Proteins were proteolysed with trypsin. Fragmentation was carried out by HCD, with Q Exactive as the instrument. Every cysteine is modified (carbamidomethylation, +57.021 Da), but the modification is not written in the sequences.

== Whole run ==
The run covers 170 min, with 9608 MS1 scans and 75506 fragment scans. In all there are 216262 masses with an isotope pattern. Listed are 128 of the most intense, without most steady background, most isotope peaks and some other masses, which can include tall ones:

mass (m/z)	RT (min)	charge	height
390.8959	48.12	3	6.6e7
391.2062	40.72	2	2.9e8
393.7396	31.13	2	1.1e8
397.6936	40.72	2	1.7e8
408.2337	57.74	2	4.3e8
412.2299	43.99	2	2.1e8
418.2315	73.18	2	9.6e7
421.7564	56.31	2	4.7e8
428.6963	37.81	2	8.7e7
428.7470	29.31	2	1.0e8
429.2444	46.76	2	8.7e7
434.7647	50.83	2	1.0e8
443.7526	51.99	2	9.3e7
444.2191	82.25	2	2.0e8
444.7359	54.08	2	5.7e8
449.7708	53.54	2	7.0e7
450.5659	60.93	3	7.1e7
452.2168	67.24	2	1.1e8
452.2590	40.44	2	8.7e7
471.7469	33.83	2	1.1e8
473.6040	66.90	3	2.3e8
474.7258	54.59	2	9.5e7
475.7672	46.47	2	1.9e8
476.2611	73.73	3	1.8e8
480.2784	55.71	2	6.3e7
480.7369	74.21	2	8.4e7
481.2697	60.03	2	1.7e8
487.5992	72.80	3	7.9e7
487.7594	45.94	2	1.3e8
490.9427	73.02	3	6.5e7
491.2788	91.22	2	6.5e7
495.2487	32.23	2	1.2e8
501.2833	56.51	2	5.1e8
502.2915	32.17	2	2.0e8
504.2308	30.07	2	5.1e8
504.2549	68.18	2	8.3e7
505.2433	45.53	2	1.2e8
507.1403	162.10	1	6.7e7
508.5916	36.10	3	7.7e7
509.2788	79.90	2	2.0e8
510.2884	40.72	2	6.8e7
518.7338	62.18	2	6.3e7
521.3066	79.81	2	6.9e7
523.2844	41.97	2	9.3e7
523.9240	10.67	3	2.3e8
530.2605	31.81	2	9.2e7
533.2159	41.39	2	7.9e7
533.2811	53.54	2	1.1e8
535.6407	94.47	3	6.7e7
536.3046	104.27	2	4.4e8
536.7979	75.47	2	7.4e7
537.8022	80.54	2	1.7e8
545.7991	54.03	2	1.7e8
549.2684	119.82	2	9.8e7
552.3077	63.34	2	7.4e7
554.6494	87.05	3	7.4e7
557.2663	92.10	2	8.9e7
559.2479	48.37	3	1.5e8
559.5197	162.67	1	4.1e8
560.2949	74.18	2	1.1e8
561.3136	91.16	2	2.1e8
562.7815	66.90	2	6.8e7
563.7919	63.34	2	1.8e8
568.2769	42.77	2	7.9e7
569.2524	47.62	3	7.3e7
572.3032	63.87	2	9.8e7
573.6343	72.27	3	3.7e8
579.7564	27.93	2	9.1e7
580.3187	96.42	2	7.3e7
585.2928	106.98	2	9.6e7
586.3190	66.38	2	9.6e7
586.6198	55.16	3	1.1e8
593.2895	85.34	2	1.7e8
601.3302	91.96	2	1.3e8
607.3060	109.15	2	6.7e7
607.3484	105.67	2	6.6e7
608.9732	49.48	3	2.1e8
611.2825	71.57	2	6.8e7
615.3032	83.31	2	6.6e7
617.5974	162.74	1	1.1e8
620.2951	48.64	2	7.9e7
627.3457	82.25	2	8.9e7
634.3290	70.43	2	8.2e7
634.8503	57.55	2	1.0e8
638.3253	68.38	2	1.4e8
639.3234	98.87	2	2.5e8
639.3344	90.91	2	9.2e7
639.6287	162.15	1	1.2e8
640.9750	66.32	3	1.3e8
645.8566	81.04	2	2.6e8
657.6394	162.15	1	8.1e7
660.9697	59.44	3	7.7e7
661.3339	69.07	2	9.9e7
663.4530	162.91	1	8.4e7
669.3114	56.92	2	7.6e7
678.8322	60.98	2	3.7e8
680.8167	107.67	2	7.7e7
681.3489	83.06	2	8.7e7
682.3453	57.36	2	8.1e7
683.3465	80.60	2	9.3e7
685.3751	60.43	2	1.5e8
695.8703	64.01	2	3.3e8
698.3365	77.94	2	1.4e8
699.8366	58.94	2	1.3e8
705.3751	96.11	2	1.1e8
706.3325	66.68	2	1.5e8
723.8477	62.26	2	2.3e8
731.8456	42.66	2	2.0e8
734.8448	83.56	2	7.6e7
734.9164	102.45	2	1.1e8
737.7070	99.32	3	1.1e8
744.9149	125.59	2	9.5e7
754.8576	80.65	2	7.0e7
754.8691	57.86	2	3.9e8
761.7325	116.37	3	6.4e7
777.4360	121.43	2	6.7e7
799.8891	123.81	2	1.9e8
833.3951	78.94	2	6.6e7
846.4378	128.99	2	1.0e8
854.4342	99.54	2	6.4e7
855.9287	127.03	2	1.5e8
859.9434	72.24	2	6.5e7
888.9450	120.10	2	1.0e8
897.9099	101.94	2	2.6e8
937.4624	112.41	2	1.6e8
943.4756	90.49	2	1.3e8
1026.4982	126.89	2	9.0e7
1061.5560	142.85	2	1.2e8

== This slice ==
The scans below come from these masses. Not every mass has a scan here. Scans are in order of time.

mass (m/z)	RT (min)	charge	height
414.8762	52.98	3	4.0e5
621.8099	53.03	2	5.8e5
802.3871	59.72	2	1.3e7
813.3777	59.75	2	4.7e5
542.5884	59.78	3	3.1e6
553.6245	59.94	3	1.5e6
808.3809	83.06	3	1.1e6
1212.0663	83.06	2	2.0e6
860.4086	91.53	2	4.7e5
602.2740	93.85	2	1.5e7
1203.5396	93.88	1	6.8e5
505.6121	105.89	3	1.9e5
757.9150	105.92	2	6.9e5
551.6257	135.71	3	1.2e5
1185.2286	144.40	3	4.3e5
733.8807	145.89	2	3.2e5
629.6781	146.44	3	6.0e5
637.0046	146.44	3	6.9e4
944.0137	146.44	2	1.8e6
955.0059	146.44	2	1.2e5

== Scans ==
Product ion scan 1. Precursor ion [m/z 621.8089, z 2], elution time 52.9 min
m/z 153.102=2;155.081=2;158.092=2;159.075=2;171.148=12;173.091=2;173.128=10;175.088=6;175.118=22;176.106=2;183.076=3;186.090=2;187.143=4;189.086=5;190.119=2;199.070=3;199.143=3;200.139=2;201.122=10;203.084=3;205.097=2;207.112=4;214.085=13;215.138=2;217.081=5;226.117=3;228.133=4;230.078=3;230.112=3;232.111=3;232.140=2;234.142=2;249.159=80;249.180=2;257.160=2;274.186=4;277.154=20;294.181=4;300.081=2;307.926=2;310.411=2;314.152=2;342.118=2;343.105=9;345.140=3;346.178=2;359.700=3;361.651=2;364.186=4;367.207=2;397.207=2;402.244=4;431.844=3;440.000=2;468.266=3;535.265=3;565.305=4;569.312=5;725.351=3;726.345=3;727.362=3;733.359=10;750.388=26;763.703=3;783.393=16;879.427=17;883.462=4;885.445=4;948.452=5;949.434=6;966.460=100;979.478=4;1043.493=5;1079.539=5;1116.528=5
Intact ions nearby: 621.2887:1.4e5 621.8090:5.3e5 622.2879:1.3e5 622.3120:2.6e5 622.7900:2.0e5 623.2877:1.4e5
Potential peptides:
- YLSEQGYQVR (0.99)
Peak annotations: 158.09 = y1-NH3, 173.13 = int LS-CO, 175.12 = y1, 189.09 = int SE-CO, 199.07 = int SE-H2O, 200.14 = int QV-CO, 201.12 = int LS, 217.08 = int SE, 228.13 = int QV, 249.16 = a2, 257.16 = y2-NH3, 274.19 = y2, 277.15 = b2, 345.14 = int SEQ, 346.18 = b3-H2O, 364.19 = b3, 402.24 = y3, 565.31 = y4, 733.36 = y6-NH3, 750.39 = y6, 879.43 = y7, 948.45 = y8-H2O, 949.43 = y8-NH3, 966.46 = y8, 1079.54 = y9

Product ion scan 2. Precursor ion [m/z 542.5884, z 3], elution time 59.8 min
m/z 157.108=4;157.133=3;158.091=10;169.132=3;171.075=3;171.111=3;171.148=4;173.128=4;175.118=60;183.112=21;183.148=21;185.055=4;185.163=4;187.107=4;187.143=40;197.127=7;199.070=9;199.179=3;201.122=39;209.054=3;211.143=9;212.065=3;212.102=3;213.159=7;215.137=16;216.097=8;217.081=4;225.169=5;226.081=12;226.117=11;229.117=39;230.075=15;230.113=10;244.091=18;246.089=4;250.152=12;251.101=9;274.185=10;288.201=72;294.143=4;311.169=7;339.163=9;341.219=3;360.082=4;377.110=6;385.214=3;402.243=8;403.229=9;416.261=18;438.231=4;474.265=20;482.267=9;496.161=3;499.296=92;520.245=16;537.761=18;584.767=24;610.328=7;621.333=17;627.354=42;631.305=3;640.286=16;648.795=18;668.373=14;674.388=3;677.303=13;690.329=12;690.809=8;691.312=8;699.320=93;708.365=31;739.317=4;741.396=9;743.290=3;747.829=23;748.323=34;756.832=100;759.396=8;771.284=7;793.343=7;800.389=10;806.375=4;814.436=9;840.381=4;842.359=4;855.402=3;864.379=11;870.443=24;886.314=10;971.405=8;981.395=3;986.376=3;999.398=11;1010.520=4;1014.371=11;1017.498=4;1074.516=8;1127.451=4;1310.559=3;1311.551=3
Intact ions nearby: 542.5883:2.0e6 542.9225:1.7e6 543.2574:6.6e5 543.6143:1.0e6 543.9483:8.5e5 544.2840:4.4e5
Potential peptides:
- IDTQEGGFEQPQVR with a sodium ion in place of a proton (+21.982 Da); the site is not settled (0.90)
Peak annotations: 157.11 = y1-H2O, 158.09 = y1-NH3, 175.12 = y1, 199.07 = int DT-H2O, 201.12 = a2, 212.10 = int TQ-H2O, 217.08 = int DT, 226.08 = int EGG-H2O, 226.12 = int QP, 229.12 = b2, 230.11 = int TQ, 244.09 = int EGG, 250.15 = y4(2+), 274.19 = y2, 385.21 = y3-NH3, 402.24 = y3, 482.27 = y4-NH3, 499.30 = y4, 520.25 = y9(2+), 584.77 = y10(2+), 610.33 = y5-NH3, 627.35 = y5, 640.29 = y11-NH3(2+), 648.80 = y11(2+), 690.81 = y12-NH3(2+), 691.31 = y12-NH3(2+) M+1, 699.32 = y12(2+), 747.83 = y13-H2O(2+), 748.32 = y13-NH3(2+), 756.83 = y13(2+), 971.41 = a9, 999.40 = b9, 1127.45 = b10

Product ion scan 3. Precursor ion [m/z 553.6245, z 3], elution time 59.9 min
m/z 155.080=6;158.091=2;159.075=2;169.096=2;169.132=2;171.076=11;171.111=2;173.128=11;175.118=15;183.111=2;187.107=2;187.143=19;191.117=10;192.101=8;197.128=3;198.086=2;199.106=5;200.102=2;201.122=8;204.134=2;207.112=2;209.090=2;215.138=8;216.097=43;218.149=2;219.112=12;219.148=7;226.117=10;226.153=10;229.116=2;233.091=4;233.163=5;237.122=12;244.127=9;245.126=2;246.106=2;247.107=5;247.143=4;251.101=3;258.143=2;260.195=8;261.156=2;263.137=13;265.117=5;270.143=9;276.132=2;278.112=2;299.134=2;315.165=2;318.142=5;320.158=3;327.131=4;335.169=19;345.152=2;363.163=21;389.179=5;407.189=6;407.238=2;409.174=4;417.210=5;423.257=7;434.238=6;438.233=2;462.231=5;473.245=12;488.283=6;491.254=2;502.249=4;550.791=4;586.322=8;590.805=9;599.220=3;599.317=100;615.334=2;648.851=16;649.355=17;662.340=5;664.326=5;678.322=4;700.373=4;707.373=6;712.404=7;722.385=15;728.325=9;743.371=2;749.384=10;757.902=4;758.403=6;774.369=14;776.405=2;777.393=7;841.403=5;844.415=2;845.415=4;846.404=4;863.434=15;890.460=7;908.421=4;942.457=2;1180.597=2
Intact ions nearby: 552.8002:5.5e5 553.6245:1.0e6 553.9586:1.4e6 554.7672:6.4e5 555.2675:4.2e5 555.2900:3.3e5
Potential peptides:
- SGAFVPGIRPGEQTSR (0.99)
Peak annotations: 158.09 = y1-NH3, 175.12 = y1, 198.09 = b3-H2O, 216.10 = b3, 245.13 = y2-NH3, 276.13 = int GAF, 335.17 = a4, 345.15 = b4-H2O, 363.16 = b4, 434.24 = b9-H2O(2+), 462.23 = b5, 473.25 = y4-H2O, 491.25 = y4, 550.79 = y10(2+), 590.81 = y11-NH3(2+), 599.32 = y11(2+), 648.85 = y12(2+), 649.36 = y12(2+) M+1, 722.39 = y13(2+), 749.38 = y14-NH3(2+), 757.90 = y14(2+), 758.40 = y14(2+) M+1, 774.37 = y7, 1180.60 = y11-NH3

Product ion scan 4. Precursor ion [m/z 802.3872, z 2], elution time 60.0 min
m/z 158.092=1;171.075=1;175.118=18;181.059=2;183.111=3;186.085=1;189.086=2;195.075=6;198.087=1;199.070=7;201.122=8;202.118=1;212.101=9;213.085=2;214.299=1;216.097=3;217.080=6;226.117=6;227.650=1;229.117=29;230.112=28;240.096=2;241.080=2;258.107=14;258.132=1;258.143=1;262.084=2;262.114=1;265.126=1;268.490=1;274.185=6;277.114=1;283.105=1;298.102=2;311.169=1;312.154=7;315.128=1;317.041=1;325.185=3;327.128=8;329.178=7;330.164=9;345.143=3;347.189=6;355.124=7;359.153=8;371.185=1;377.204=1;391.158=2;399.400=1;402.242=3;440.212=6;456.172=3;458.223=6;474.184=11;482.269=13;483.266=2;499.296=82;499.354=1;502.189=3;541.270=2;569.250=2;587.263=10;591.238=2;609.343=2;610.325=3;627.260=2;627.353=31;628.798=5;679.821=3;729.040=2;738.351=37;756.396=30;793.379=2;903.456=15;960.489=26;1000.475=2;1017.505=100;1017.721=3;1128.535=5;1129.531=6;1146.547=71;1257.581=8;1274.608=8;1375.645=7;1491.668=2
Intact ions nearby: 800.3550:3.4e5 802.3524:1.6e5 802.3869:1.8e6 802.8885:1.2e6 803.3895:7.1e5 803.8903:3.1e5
Against scan 2, the neutral mass is about 21.98 Da lighter. Recurring here: scan 2's b2, y1, y2, y3, y4 and y5.
Potential peptides:
- IDTQEGGFEQPQVR (0.99)
Peak annotations: 158.09 = y1-NH3, 175.12 = y1, 189.09 = int DT-CO, 199.07 = int DT-H2O, 201.12 = a2, 202.12 = int TQ-CO, 212.10 = int TQ-H2O, 217.08 = int DT, 226.12 = int QP, 229.12 = b2, 230.11 = int TQ, 240.10 = int QE-H2O, 258.11 = int QE, 274.19 = y2, 312.15 = b3-H2O, 315.13 = int QEG, 325.19 = int PQV, 330.16 = b3, 359.15 = int TQE, 391.16 = int EGGF, 402.24 = y3, 440.21 = b4-H2O, 458.22 = b4, 482.27 = y4-NH3, 499.30 = y4, 569.25 = b5-H2O, 587.26 = b5, 610.33 = y5-NH3, 627.26 = b6-NH3, 627.35 = y5, 628.80 = y11-H2O(2+), 679.82 = y12-NH3(2+), 756.40 = y6, 793.38 = precursor-H2O(2+), 903.46 = y7, 960.49 = y8, 1000.48 = y9-NH3, 1017.51 = y9, 1128.54 = y10-H2O, 1129.53 = y10-H2O M+1, 1146.55 = y10, 1257.58 = y11-NH3, 1274.61 = y11, 1375.65 = y12

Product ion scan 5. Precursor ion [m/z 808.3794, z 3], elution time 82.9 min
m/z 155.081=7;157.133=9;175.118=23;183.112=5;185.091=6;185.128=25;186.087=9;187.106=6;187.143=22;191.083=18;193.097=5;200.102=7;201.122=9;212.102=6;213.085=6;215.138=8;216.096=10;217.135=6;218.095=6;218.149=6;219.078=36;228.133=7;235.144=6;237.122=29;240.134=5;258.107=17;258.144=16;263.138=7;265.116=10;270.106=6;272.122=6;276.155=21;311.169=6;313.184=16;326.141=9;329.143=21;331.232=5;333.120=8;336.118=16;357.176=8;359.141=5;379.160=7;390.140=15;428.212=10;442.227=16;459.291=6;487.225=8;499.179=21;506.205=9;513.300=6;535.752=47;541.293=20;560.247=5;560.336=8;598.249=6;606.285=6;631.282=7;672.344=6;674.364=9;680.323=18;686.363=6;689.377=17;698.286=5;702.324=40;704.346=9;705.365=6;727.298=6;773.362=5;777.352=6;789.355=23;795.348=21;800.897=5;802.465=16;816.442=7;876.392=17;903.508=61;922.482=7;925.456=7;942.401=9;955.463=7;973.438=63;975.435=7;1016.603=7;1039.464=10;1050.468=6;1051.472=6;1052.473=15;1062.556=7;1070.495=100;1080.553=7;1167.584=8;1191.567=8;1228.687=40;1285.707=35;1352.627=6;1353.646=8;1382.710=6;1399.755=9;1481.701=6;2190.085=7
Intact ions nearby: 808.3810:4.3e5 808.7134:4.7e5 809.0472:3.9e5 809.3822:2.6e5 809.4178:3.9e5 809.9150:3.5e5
Potential peptides:
- IAQEVYGYDVGGTPPSSPVDDEK (0.99)
Peak annotations: 157.13 = a2, 185.13 = b2, 216.10 = int GGT, 258.14 = y2-H2O, 272.12 = int DVG, 276.16 = y2, 313.18 = b3, 329.14 = int AQE, 336.12 = int GYD, 357.18 = int QEV, 428.21 = int AQEV, 442.23 = b4, 487.23 = y9(2+), 499.18 = int YGYD, 506.21 = y4, 513.30 = a5, 535.75 = y10(2+), 541.29 = b5, 606.29 = y12-NH3(2+), 702.32 = y6, 704.35 = b6, 789.36 = y7, 876.39 = y8, 973.44 = y9, 1039.46 = b9, 1052.47 = y10-H2O, 1070.50 = y10, 1353.65 = b13

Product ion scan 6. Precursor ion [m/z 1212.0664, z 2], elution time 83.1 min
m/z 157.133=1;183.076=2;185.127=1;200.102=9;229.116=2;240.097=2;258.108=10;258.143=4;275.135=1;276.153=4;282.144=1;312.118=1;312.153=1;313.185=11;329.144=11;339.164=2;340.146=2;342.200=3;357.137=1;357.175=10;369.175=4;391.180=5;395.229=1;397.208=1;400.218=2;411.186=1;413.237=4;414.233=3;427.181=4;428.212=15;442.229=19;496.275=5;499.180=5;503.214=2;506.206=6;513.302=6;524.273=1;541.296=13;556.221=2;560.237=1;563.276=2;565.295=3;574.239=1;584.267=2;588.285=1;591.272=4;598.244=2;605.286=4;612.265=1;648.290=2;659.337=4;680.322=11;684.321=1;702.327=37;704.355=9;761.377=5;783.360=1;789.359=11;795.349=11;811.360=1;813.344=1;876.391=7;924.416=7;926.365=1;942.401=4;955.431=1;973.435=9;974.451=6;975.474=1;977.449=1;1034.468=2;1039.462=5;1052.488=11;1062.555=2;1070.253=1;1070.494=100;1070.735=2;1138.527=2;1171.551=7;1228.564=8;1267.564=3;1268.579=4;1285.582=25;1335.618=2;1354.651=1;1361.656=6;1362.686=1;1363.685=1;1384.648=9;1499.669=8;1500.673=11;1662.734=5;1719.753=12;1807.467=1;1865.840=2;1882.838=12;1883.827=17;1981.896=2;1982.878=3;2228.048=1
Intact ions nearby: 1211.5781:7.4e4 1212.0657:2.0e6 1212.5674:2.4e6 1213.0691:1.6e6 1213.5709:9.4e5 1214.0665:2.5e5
The same neutral mass as scan 5, at another charge and at about the same time. The peaks in common include scan 5's b9, y2, y4, y6, y7, y8, y9 and y10.
Potential peptides:
- IAQEVYGYDVGGTPPSSPVDDEK (0.99)
Peak annotations: 157.13 = a2, 185.13 = b2, 200.10 = int AQ, 229.12 = int EV, 240.10 = int QE-H2O, 258.11 = int QE, 258.14 = y2-H2O, 276.15 = y2, 282.14 = int PPS, 312.15 = int PVD, 313.19 = b3, 329.14 = int AQE, 339.16 = int QEV-H2O, 357.18 = int QEV, 369.18 = int PPSS, 391.18 = y3, 414.23 = a4, 427.18 = int PVDD, 428.21 = int AQEV, 442.23 = b4, 499.18 = int YGYD, 506.21 = y4, 513.30 = a5, 524.27 = b5-NH3, 541.30 = b5, 556.22 = int PVDDE, 565.30 = int PPSSPV, 684.32 = y6-H2O, 702.33 = y6, 704.36 = b6, 761.38 = b7, 789.36 = y7, 876.39 = y8, 955.43 = y9-H2O, 973.44 = y9, 1039.46 = b9, 1052.49 = y10-H2O, 1070.49 = y10, 1138.53 = b10, 1171.55 = y11, 1228.56 = y12, 1267.56 = y13-H2O, 1285.58 = y13, 1335.62 = b13-H2O, 1384.65 = y14, 1499.67 = y15, 1500.67 = y15 M+1, 1662.73 = y16, 1719.75 = y17, 1882.84 = y18, 1883.83 = y18 M+1, 1981.90 = y19

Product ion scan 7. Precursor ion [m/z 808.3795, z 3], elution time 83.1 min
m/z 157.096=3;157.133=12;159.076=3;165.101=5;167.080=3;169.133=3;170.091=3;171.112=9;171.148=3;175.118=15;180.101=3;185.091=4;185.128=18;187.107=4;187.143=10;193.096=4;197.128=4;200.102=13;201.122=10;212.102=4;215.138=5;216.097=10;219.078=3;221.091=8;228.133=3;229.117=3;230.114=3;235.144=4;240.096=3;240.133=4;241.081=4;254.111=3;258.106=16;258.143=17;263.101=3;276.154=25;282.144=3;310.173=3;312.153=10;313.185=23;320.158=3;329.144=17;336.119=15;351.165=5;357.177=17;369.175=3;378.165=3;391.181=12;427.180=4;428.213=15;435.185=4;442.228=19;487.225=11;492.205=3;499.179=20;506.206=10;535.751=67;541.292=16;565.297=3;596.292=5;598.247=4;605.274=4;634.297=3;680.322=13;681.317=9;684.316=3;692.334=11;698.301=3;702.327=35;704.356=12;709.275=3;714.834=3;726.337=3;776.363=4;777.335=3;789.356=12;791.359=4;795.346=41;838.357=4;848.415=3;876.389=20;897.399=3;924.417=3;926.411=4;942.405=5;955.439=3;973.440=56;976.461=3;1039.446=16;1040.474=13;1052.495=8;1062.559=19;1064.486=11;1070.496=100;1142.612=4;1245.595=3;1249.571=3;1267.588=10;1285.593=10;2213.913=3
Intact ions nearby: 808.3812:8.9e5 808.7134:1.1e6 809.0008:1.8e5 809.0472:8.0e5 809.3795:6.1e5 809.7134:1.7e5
Same precursor as scan 5 and at about the same time. Shared peaks include scan 5's y4, y6, y7, y8, y9, y9(2+), y10 and y10(2+).
Potential peptides:
- IAQEVYGYDVGGTPPSSPVDDEK (0.99)
Peak annotations: 157.10 = int VG, 157.13 = a2, 159.08 = int GT, 167.08 = int PS-H2O, 169.13 = int PV-CO, 185.09 = int PS, 185.13 = b2, 193.10 = int YG-CO, 197.13 = int PV, 200.10 = int AQ, 201.12 = int EV-CO, 216.10 = int GGT, 221.09 = int YG, 229.12 = int EV, 230.11 = int QE-CO, 240.10 = int QE-H2O, 258.11 = int QE, 258.14 = y2-H2O, 276.15 = y2, 282.14 = int PPS, 312.15 = int PVD, 313.19 = b3, 320.16 = int VYG, 329.14 = int AQE, 336.12 = int GYD, 357.18 = int QEV, 369.18 = int PPSS, 378.17 = int YDV, 391.18 = y3, 427.18 = int PVDD, 428.21 = int AQEV, 435.19 = int GYDV, 442.23 = b4, 487.23 = y9(2+), 499.18 = int YGYD, 506.21 = y4, 535.75 = y10(2+), 541.29 = b5, 565.30 = int PPSSPV, 605.27 = y5, 634.30 = y13-H2O(2+), 684.32 = y6-H2O, 702.33 = y6, 704.36 = b6, 789.36 = y7, 876.39 = y8, 955.44 = y9-H2O, 973.44 = y9, 1052.50 = y10-H2O, 1070.50 = y10, 1285.59 = y13

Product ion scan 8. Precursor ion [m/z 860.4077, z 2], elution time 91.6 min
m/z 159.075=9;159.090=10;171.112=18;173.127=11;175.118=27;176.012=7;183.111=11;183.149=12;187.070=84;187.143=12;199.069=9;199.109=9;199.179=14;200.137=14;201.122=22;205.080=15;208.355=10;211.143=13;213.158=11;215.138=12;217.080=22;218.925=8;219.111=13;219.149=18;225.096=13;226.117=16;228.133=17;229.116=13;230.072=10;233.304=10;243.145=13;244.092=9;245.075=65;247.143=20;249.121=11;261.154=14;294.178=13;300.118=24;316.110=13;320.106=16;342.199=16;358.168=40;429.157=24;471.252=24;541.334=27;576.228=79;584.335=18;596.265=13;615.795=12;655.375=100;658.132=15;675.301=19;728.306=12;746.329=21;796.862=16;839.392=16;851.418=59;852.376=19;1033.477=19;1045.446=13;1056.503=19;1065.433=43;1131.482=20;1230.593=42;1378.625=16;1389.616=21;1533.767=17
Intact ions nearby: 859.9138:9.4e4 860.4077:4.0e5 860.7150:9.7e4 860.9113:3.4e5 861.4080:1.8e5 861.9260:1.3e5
Potential peptides:
- NKDILAPSDEFVADEG (0.99)
Peak annotations: 187.07 = y2-H2O, 205.08 = y2, 226.12 = b2-NH3, 243.15 = b2, 300.12 = int PSD, 316.11 = int ADE, 320.11 = y3, 342.20 = int DIL, 358.17 = b3, 429.16 = int PSDE, 471.25 = b4, 576.23 = int PSDEF, 584.34 = b5, 615.80 = b11(2+), 655.38 = b6, 1065.43 = y10, 1230.59 = b11

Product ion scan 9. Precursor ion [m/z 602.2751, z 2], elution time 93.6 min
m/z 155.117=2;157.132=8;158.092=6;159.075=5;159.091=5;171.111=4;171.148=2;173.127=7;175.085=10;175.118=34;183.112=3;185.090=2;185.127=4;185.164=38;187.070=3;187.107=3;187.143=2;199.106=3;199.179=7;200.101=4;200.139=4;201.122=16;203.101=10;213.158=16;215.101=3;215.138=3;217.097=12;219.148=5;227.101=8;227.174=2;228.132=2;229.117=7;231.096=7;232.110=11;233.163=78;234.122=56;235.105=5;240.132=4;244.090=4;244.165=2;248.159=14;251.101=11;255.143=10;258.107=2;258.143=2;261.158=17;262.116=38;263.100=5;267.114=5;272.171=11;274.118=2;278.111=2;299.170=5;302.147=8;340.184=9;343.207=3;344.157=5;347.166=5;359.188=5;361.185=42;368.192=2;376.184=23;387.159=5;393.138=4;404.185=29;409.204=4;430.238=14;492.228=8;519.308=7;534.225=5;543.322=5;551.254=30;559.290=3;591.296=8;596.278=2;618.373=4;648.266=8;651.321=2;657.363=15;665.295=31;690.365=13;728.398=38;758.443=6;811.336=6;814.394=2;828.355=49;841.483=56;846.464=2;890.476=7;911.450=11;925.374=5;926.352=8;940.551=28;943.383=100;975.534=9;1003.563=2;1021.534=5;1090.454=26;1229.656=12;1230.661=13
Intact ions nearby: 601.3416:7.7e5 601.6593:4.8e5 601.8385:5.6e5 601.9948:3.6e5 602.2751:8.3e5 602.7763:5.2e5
Potential peptides:
- LFDYNFGGDR (0.99)
Peak annotations: 158.09 = y1-NH3, 175.12 = y1, 233.16 = a2, 261.16 = b2, 262.12 = int FGG, 347.17 = y3, 376.18 = b3, 387.16 = y4-NH3, 393.14 = int DYN, 404.19 = y4, 534.23 = y5-NH3, 551.25 = y5, 648.27 = y6-NH3, 665.30 = y6, 811.34 = y7-NH3, 828.36 = y7, 925.37 = y8-H2O, 926.35 = y8-NH3, 943.38 = y8, 1090.45 = y9

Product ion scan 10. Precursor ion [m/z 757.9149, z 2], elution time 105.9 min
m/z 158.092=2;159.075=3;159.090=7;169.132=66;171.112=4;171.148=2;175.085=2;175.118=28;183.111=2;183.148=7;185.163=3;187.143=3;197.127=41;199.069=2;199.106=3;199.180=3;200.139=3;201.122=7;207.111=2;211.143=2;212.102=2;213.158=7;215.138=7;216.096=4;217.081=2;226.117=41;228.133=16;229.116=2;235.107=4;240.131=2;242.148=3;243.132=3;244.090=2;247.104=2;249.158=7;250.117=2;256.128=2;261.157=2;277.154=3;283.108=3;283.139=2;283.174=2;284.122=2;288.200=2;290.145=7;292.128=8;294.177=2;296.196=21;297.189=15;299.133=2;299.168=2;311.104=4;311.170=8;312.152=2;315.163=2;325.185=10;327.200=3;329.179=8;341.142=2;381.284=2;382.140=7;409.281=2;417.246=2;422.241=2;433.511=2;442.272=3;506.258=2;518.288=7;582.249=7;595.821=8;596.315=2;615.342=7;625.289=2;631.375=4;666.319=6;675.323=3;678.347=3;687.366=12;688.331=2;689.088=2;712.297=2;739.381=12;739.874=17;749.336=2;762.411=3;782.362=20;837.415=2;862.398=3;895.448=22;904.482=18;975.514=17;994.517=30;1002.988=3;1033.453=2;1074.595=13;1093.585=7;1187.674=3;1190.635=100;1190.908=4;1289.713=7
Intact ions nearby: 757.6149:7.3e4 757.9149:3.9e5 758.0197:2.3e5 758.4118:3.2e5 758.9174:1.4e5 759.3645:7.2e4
Potential peptides:
- GAPVPVVITVYEDR (0.99)
Peak annotations: 158.09 = y1-NH3, 175.12 = y1, 226.12 = b3, 290.15 = y2, 296.20 = int VPV, 297.19 = a4, 325.19 = b4, 409.28 = int PVVI, 422.24 = b5, 582.25 = y4, 595.82 = y10(2+), 782.36 = y6, 895.45 = y7, 994.52 = y8, 1093.59 = y9, 1190.64 = y10, 1289.71 = y11

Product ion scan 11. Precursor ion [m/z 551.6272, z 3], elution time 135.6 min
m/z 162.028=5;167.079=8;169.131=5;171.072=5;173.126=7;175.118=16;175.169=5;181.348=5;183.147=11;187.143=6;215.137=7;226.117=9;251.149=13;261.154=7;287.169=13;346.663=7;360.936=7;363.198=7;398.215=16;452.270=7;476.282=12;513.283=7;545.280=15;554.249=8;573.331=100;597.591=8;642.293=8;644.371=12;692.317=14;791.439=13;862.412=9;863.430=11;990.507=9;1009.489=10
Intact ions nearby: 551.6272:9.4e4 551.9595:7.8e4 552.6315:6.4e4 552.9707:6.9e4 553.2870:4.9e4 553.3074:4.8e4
Potential peptides:
- LHFFM[Oxidation]IGFAPLTSR (0.99)
Peak annotations: 175.12 = y1, 187.14 = int LT-CO, 215.14 = int LT, 251.15 = b2, 287.17 = y5(2+), 346.66 = b5(2+), 363.20 = y3, 398.22 = b3, 476.28 = y4, 545.28 = b4, 573.33 = y5, 644.37 = y6, 692.32 = b5, 791.44 = y7, 862.41 = b7, 1009.49 = b8

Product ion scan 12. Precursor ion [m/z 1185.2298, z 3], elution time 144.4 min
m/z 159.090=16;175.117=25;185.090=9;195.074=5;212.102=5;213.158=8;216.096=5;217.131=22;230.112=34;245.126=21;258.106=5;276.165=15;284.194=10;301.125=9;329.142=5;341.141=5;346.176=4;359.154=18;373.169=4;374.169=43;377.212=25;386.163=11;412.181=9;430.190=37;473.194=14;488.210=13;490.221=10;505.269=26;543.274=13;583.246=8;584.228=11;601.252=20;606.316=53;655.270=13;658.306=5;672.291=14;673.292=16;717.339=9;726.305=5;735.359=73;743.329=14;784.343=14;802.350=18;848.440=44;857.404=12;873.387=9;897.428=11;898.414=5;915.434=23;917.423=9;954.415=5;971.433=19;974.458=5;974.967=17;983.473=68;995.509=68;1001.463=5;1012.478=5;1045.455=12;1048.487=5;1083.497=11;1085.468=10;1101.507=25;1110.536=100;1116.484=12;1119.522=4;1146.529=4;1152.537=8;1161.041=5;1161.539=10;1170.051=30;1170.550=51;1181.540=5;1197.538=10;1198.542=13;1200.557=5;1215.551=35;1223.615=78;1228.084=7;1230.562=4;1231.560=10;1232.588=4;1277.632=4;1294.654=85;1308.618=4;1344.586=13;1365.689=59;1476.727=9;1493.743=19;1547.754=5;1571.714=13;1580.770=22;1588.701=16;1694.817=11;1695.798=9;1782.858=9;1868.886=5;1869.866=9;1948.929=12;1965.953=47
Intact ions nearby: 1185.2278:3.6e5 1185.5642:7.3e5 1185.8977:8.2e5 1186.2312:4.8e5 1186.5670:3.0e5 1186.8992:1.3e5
Potential peptides:
- TQEAIDSGLWNPFEPSSNSQAALDFIETQTTR (0.99)
Peak annotations: 159.09 = W immonium, 175.12 = y1, 185.09 = int PS, 212.10 = b2-H2O, 216.10 = int SQ, 217.13 = int PF-CO, 230.11 = b2, 245.13 = int PF, 258.11 = int QE, 276.17 = y2, 301.13 = int WN, 329.14 = int QEA, 341.14 = b3-H2O, 359.15 = b3, 373.17 = int IDSG, 374.17 = int PFE, 377.21 = y3, 386.16 = int PSSN, 412.18 = b4-H2O, 430.19 = b4, 473.19 = int PSSNS, 488.21 = int NPFE, 505.27 = y4, 543.27 = b5, 601.25 = int PSSNSQ, 606.32 = y5, 735.36 = y6, 784.34 = b8-H2O, 802.35 = b8, 848.44 = y7, 897.43 = b9-H2O, 898.41 = b9-NH3, 915.43 = b9, 974.46 = y18-H2O(2+), 974.97 = y18-NH3(2+), 983.47 = y18(2+), 995.51 = y8, 1083.50 = b10-H2O, 1101.51 = b10, 1110.54 = y9, 1161.04 = y21-H2O(2+), 1161.54 = y21-NH3(2+), 1170.05 = y21(2+), 1170.55 = y21(2+) M+1, 1197.54 = b11-H2O, 1198.54 = b11-H2O M+1, 1215.55 = b11, 1223.62 = y10, 1277.63 = y11-NH3, 1294.65 = y11, 1365.69 = y12, 1476.73 = y13-NH3, 1493.74 = y13, 1580.77 = y14, 1694.82 = y15, 1868.89 = y17, 1965.95 = y18

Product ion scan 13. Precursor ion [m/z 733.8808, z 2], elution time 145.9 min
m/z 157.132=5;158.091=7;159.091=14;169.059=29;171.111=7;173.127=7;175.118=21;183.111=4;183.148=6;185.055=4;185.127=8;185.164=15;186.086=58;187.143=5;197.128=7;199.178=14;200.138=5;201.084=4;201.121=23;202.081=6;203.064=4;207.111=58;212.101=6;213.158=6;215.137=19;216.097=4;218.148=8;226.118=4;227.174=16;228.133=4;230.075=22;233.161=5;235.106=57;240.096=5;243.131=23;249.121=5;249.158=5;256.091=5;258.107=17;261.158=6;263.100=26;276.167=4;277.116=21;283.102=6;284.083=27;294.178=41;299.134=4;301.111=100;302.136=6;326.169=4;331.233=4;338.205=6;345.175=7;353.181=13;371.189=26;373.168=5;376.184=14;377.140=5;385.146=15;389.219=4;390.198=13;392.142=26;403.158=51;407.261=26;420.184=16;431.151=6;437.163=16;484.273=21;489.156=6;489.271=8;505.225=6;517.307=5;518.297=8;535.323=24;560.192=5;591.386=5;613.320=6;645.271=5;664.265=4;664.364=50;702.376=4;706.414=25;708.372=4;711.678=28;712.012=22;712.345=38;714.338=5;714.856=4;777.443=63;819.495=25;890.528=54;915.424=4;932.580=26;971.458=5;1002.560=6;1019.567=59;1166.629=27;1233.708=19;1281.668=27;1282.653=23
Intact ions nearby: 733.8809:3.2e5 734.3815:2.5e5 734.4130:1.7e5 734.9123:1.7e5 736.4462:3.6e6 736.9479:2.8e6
Potential peptides:
- ANDFELLEQLFK (0.99)
Peak annotations: 158.09 = a2, 169.06 = b2-NH3, 186.09 = b2, 276.17 = y2-H2O, 283.10 = b3-H2O, 284.08 = b3-NH3, 294.18 = y2, 301.11 = b3, 353.18 = int LEQ-H2O, 371.19 = int LEQ, 377.14 = int NDF, 390.20 = int FEL, 392.14 = int DFE, 407.26 = y3, 431.15 = b4-NH3, 484.27 = int LLEQ, 505.23 = int DFEL, 517.31 = y4-H2O, 518.30 = y4-NH3, 535.32 = y4, 560.19 = b5-NH3, 664.36 = y5, 777.44 = y6, 890.53 = y7, 1019.57 = y8, 1166.63 = y9, 1281.67 = y10

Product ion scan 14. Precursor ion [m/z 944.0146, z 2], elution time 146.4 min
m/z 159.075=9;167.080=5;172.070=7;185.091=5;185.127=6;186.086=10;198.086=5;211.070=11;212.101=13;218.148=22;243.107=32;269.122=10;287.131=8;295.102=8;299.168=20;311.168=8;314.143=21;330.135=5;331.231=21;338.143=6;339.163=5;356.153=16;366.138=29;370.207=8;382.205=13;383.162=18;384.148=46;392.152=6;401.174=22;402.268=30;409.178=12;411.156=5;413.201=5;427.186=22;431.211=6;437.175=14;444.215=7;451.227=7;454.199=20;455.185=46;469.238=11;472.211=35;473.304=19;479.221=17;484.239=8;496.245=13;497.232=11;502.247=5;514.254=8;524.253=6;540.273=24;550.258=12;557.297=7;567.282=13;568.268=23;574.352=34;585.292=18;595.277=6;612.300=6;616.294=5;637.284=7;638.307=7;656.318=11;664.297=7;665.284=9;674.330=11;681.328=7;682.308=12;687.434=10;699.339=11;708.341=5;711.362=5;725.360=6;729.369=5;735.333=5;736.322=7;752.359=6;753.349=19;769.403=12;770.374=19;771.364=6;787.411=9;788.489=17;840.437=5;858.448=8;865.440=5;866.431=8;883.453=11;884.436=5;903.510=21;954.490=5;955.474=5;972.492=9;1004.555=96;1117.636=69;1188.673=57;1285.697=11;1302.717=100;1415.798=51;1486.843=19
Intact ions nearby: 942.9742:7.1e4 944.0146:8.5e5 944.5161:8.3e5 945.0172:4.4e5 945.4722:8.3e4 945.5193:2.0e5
Potential peptides:
- ASAGNALNAITDTITAALAK (0.99)
Peak annotations: 159.08 = b2, 172.07 = int GN, 185.13 = int AL, 186.09 = int NA, 212.10 = b3-H2O, 218.15 = y2, 243.11 = int AGN, 269.12 = b4-H2O, 287.13 = b4, 299.17 = int NAL, 314.14 = int AGNA, 330.14 = int SAGN, 331.23 = y3, 370.21 = int ALNA, 383.16 = b5-H2O, 384.15 = b5-NH3, 401.17 = b5, 402.27 = y4, 431.21 = int ITDT, 444.22 = a6, 454.20 = b6-H2O, 455.19 = b6-NH3, 472.21 = b6, 473.30 = y5, 557.30 = a7, 567.28 = b7-H2O, 568.27 = b7-NH3, 574.35 = y6, 585.29 = b7, 681.33 = b8-H2O, 682.31 = b8-NH3, 687.43 = y7, 699.34 = b8, 752.36 = b9-H2O, 753.35 = b9-NH3, 770.37 = b9, 788.49 = y8, 865.44 = b10-H2O, 866.43 = b10-NH3, 883.45 = b10, 903.51 = y9, 1004.56 = y10, 1117.64 = y11, 1188.67 = y12, 1285.70 = y13-NH3, 1302.72 = y13, 1415.80 = y14, 1486.84 = y15

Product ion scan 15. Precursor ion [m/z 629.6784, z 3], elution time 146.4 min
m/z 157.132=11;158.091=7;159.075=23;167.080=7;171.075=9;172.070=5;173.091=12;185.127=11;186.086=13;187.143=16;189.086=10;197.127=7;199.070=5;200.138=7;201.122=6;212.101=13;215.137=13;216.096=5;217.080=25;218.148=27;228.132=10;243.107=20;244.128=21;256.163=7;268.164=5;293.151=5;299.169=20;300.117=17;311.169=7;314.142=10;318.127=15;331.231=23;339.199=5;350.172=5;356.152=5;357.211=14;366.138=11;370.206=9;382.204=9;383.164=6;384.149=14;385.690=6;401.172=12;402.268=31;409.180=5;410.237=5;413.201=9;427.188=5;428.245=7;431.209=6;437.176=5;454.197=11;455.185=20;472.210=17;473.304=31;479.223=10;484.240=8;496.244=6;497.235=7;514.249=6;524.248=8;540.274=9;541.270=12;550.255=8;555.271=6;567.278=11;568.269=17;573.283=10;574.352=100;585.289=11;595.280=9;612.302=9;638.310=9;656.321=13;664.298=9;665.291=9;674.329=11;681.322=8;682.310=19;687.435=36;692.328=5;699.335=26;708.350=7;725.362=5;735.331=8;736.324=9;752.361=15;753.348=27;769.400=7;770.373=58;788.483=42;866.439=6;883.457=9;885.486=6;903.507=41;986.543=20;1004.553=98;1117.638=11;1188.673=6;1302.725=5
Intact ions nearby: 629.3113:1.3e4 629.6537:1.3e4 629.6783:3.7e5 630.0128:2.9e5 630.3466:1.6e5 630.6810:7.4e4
The same neutral mass as scan 14, at another charge and at about the same time. Recurring here: that scan's y6, y7, y8, y9, y10, y11, y12 and y13.
Potential peptides:
- ASAGNALNAITDTITAALAK (0.99)
Peak annotations: 157.13 = int AL-CO, 158.09 = int NA-CO, 159.08 = b2, 172.07 = int GN, 173.09 = int TA, 185.13 = int AL, 186.09 = int NA, 187.14 = int IT-CO, 189.09 = int TD-CO, 197.13 = int IT-H2O, 199.07 = int TD-H2O, 200.14 = y2-H2O, 201.12 = y2-NH3, 212.10 = b3-H2O, 215.14 = int IT, 216.10 = int SAG, 217.08 = int TD, 218.15 = y2, 228.13 = int LN, 243.11 = int AGN, 244.13 = int TAA, 256.16 = int AAL, 299.17 = int NAL, 300.12 = int TDT-H2O, 314.14 = int AGNA, 318.13 = int TDT, 331.23 = y3, 357.21 = int ITAA, 370.21 = int ALNA, 383.16 = b5-H2O, 384.15 = b5-NH3, 401.17 = b5, 402.27 = y4, 431.21 = int ITDT, 454.20 = b6-H2O, 455.19 = b6-NH3, 472.21 = b6, 473.30 = y5, 567.28 = b7-H2O, 568.27 = b7-NH3, 574.35 = y6, 585.29 = b7, 681.32 = b8-H2O, 682.31 = b8-NH3, 687.44 = y7, 699.34 = b8, 752.36 = b9-H2O, 753.35 = b9-NH3, 770.37 = b9, 788.48 = y8, 883.46 = b10, 903.51 = y9, 986.54 = y10-H2O, 1004.55 = y10, 1117.64 = y11, 1188.67 = y12, 1302.73 = y13

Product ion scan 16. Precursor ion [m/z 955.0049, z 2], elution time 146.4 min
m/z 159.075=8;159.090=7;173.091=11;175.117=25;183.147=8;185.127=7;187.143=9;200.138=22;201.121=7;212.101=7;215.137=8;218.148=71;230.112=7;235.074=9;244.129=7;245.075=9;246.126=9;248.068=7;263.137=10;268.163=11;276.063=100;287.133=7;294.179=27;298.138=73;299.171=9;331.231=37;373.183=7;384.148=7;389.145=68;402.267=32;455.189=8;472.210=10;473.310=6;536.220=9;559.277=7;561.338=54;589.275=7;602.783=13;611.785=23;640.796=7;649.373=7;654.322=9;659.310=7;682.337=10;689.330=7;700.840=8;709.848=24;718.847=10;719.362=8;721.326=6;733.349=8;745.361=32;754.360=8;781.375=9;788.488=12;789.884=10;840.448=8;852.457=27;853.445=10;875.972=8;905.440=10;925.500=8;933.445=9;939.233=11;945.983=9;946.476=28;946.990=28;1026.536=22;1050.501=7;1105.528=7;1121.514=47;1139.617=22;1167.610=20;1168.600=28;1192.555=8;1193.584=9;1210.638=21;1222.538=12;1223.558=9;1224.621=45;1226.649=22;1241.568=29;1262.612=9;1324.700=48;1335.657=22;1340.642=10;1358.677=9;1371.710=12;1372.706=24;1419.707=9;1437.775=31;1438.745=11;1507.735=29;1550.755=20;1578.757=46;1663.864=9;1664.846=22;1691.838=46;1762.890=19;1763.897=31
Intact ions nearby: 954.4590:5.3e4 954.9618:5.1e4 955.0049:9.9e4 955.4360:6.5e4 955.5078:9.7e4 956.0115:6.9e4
Relative to scan 14, the neutral mass is about 21.98 Da heavier. The peaks in common include scan 14's b2, b4, b6, y2, y3, y4, y5 and y8. Shifted by that mass: that scan's y9 to 925.50, y10 to 1026.54, y11 to 1139.62, y12 to 1210.64, y13 to 1324.70.
Potential peptides:
- ASAGNALNAITDTITAALAK with a sodium ion in place of a proton (+21.982 Da) (unlocalised) (0.90)
Peak annotations: 159.08 = b2, 200.14 = y2-H2O, 201.12 = y2-NH3, 212.10 = b3-H2O, 218.15 = y2, 230.11 = b3, 244.13 = int TAA, 287.13 = b4, 299.17 = int NAL, 331.23 = y3, 384.15 = b5-NH3, 402.27 = y4, 455.19 = b6-NH3, 472.21 = b6, 473.31 = y5, 788.49 = y8, 840.45 = y17(2+), 875.97 = y18(2+), 925.50 = y9, 945.98 = precursor-H2O(2+), 946.48 = precursor-NH3(2+), 1026.54 = y10, 1121.51 = b12, 1139.62 = y11, 1210.64 = y12, 1222.54 = b13, 1324.70 = y13, 1335.66 = b14, 1437.78 = y14, 1507.74 = b16, 1578.76 = b17, 1691.84 = b18, 1762.89 = b19, 1763.90 = b19 M+1

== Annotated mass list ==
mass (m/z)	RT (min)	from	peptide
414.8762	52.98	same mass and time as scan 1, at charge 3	YLSEQGYQVR
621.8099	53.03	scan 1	YLSEQGYQVR
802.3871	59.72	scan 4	IDTQEGGFEQPQVR
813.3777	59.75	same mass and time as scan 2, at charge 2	IDTQEGGFEQPQVR with a sodium ion in place of a proton (+21.982 Da); the site is not settled
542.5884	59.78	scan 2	IDTQEGGFEQPQVR and a sodium ion in place of a proton (+21.982 Da), position not fixed by the fragments
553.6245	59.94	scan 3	SGAFVPGIRPGEQTSR
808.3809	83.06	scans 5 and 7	IAQEVYGYDVGGTPPSSPVDDEK
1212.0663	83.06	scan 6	IAQEVYGYDVGGTPPSSPVDDEK
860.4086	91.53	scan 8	NKDILAPSDEFVADEG
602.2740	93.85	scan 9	LFDYNFGGDR
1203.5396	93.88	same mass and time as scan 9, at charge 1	LFDYNFGGDR
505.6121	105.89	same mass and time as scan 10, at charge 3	GAPVPVVITVYEDR
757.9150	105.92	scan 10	GAPVPVVITVYEDR
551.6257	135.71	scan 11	LHFFM[Oxidation]IGFAPLTSR
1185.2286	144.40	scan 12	TQEAIDSGLWNPFEPSSNSQAALDFIETQTTR
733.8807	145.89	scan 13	ANDFELLEQLFK
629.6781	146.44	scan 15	ASAGNALNAITDTITAALAK
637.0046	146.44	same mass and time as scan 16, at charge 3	ASAGNALNAITDTITAALAK plus a sodium ion in place of a proton (+21.982 Da), site not determined
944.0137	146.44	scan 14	ASAGNALNAITDTITAALAK
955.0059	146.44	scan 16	ASAGNALNAITDTITAALAK, carrying a sodium ion in place of a proton (+21.982 Da) at an undetermined site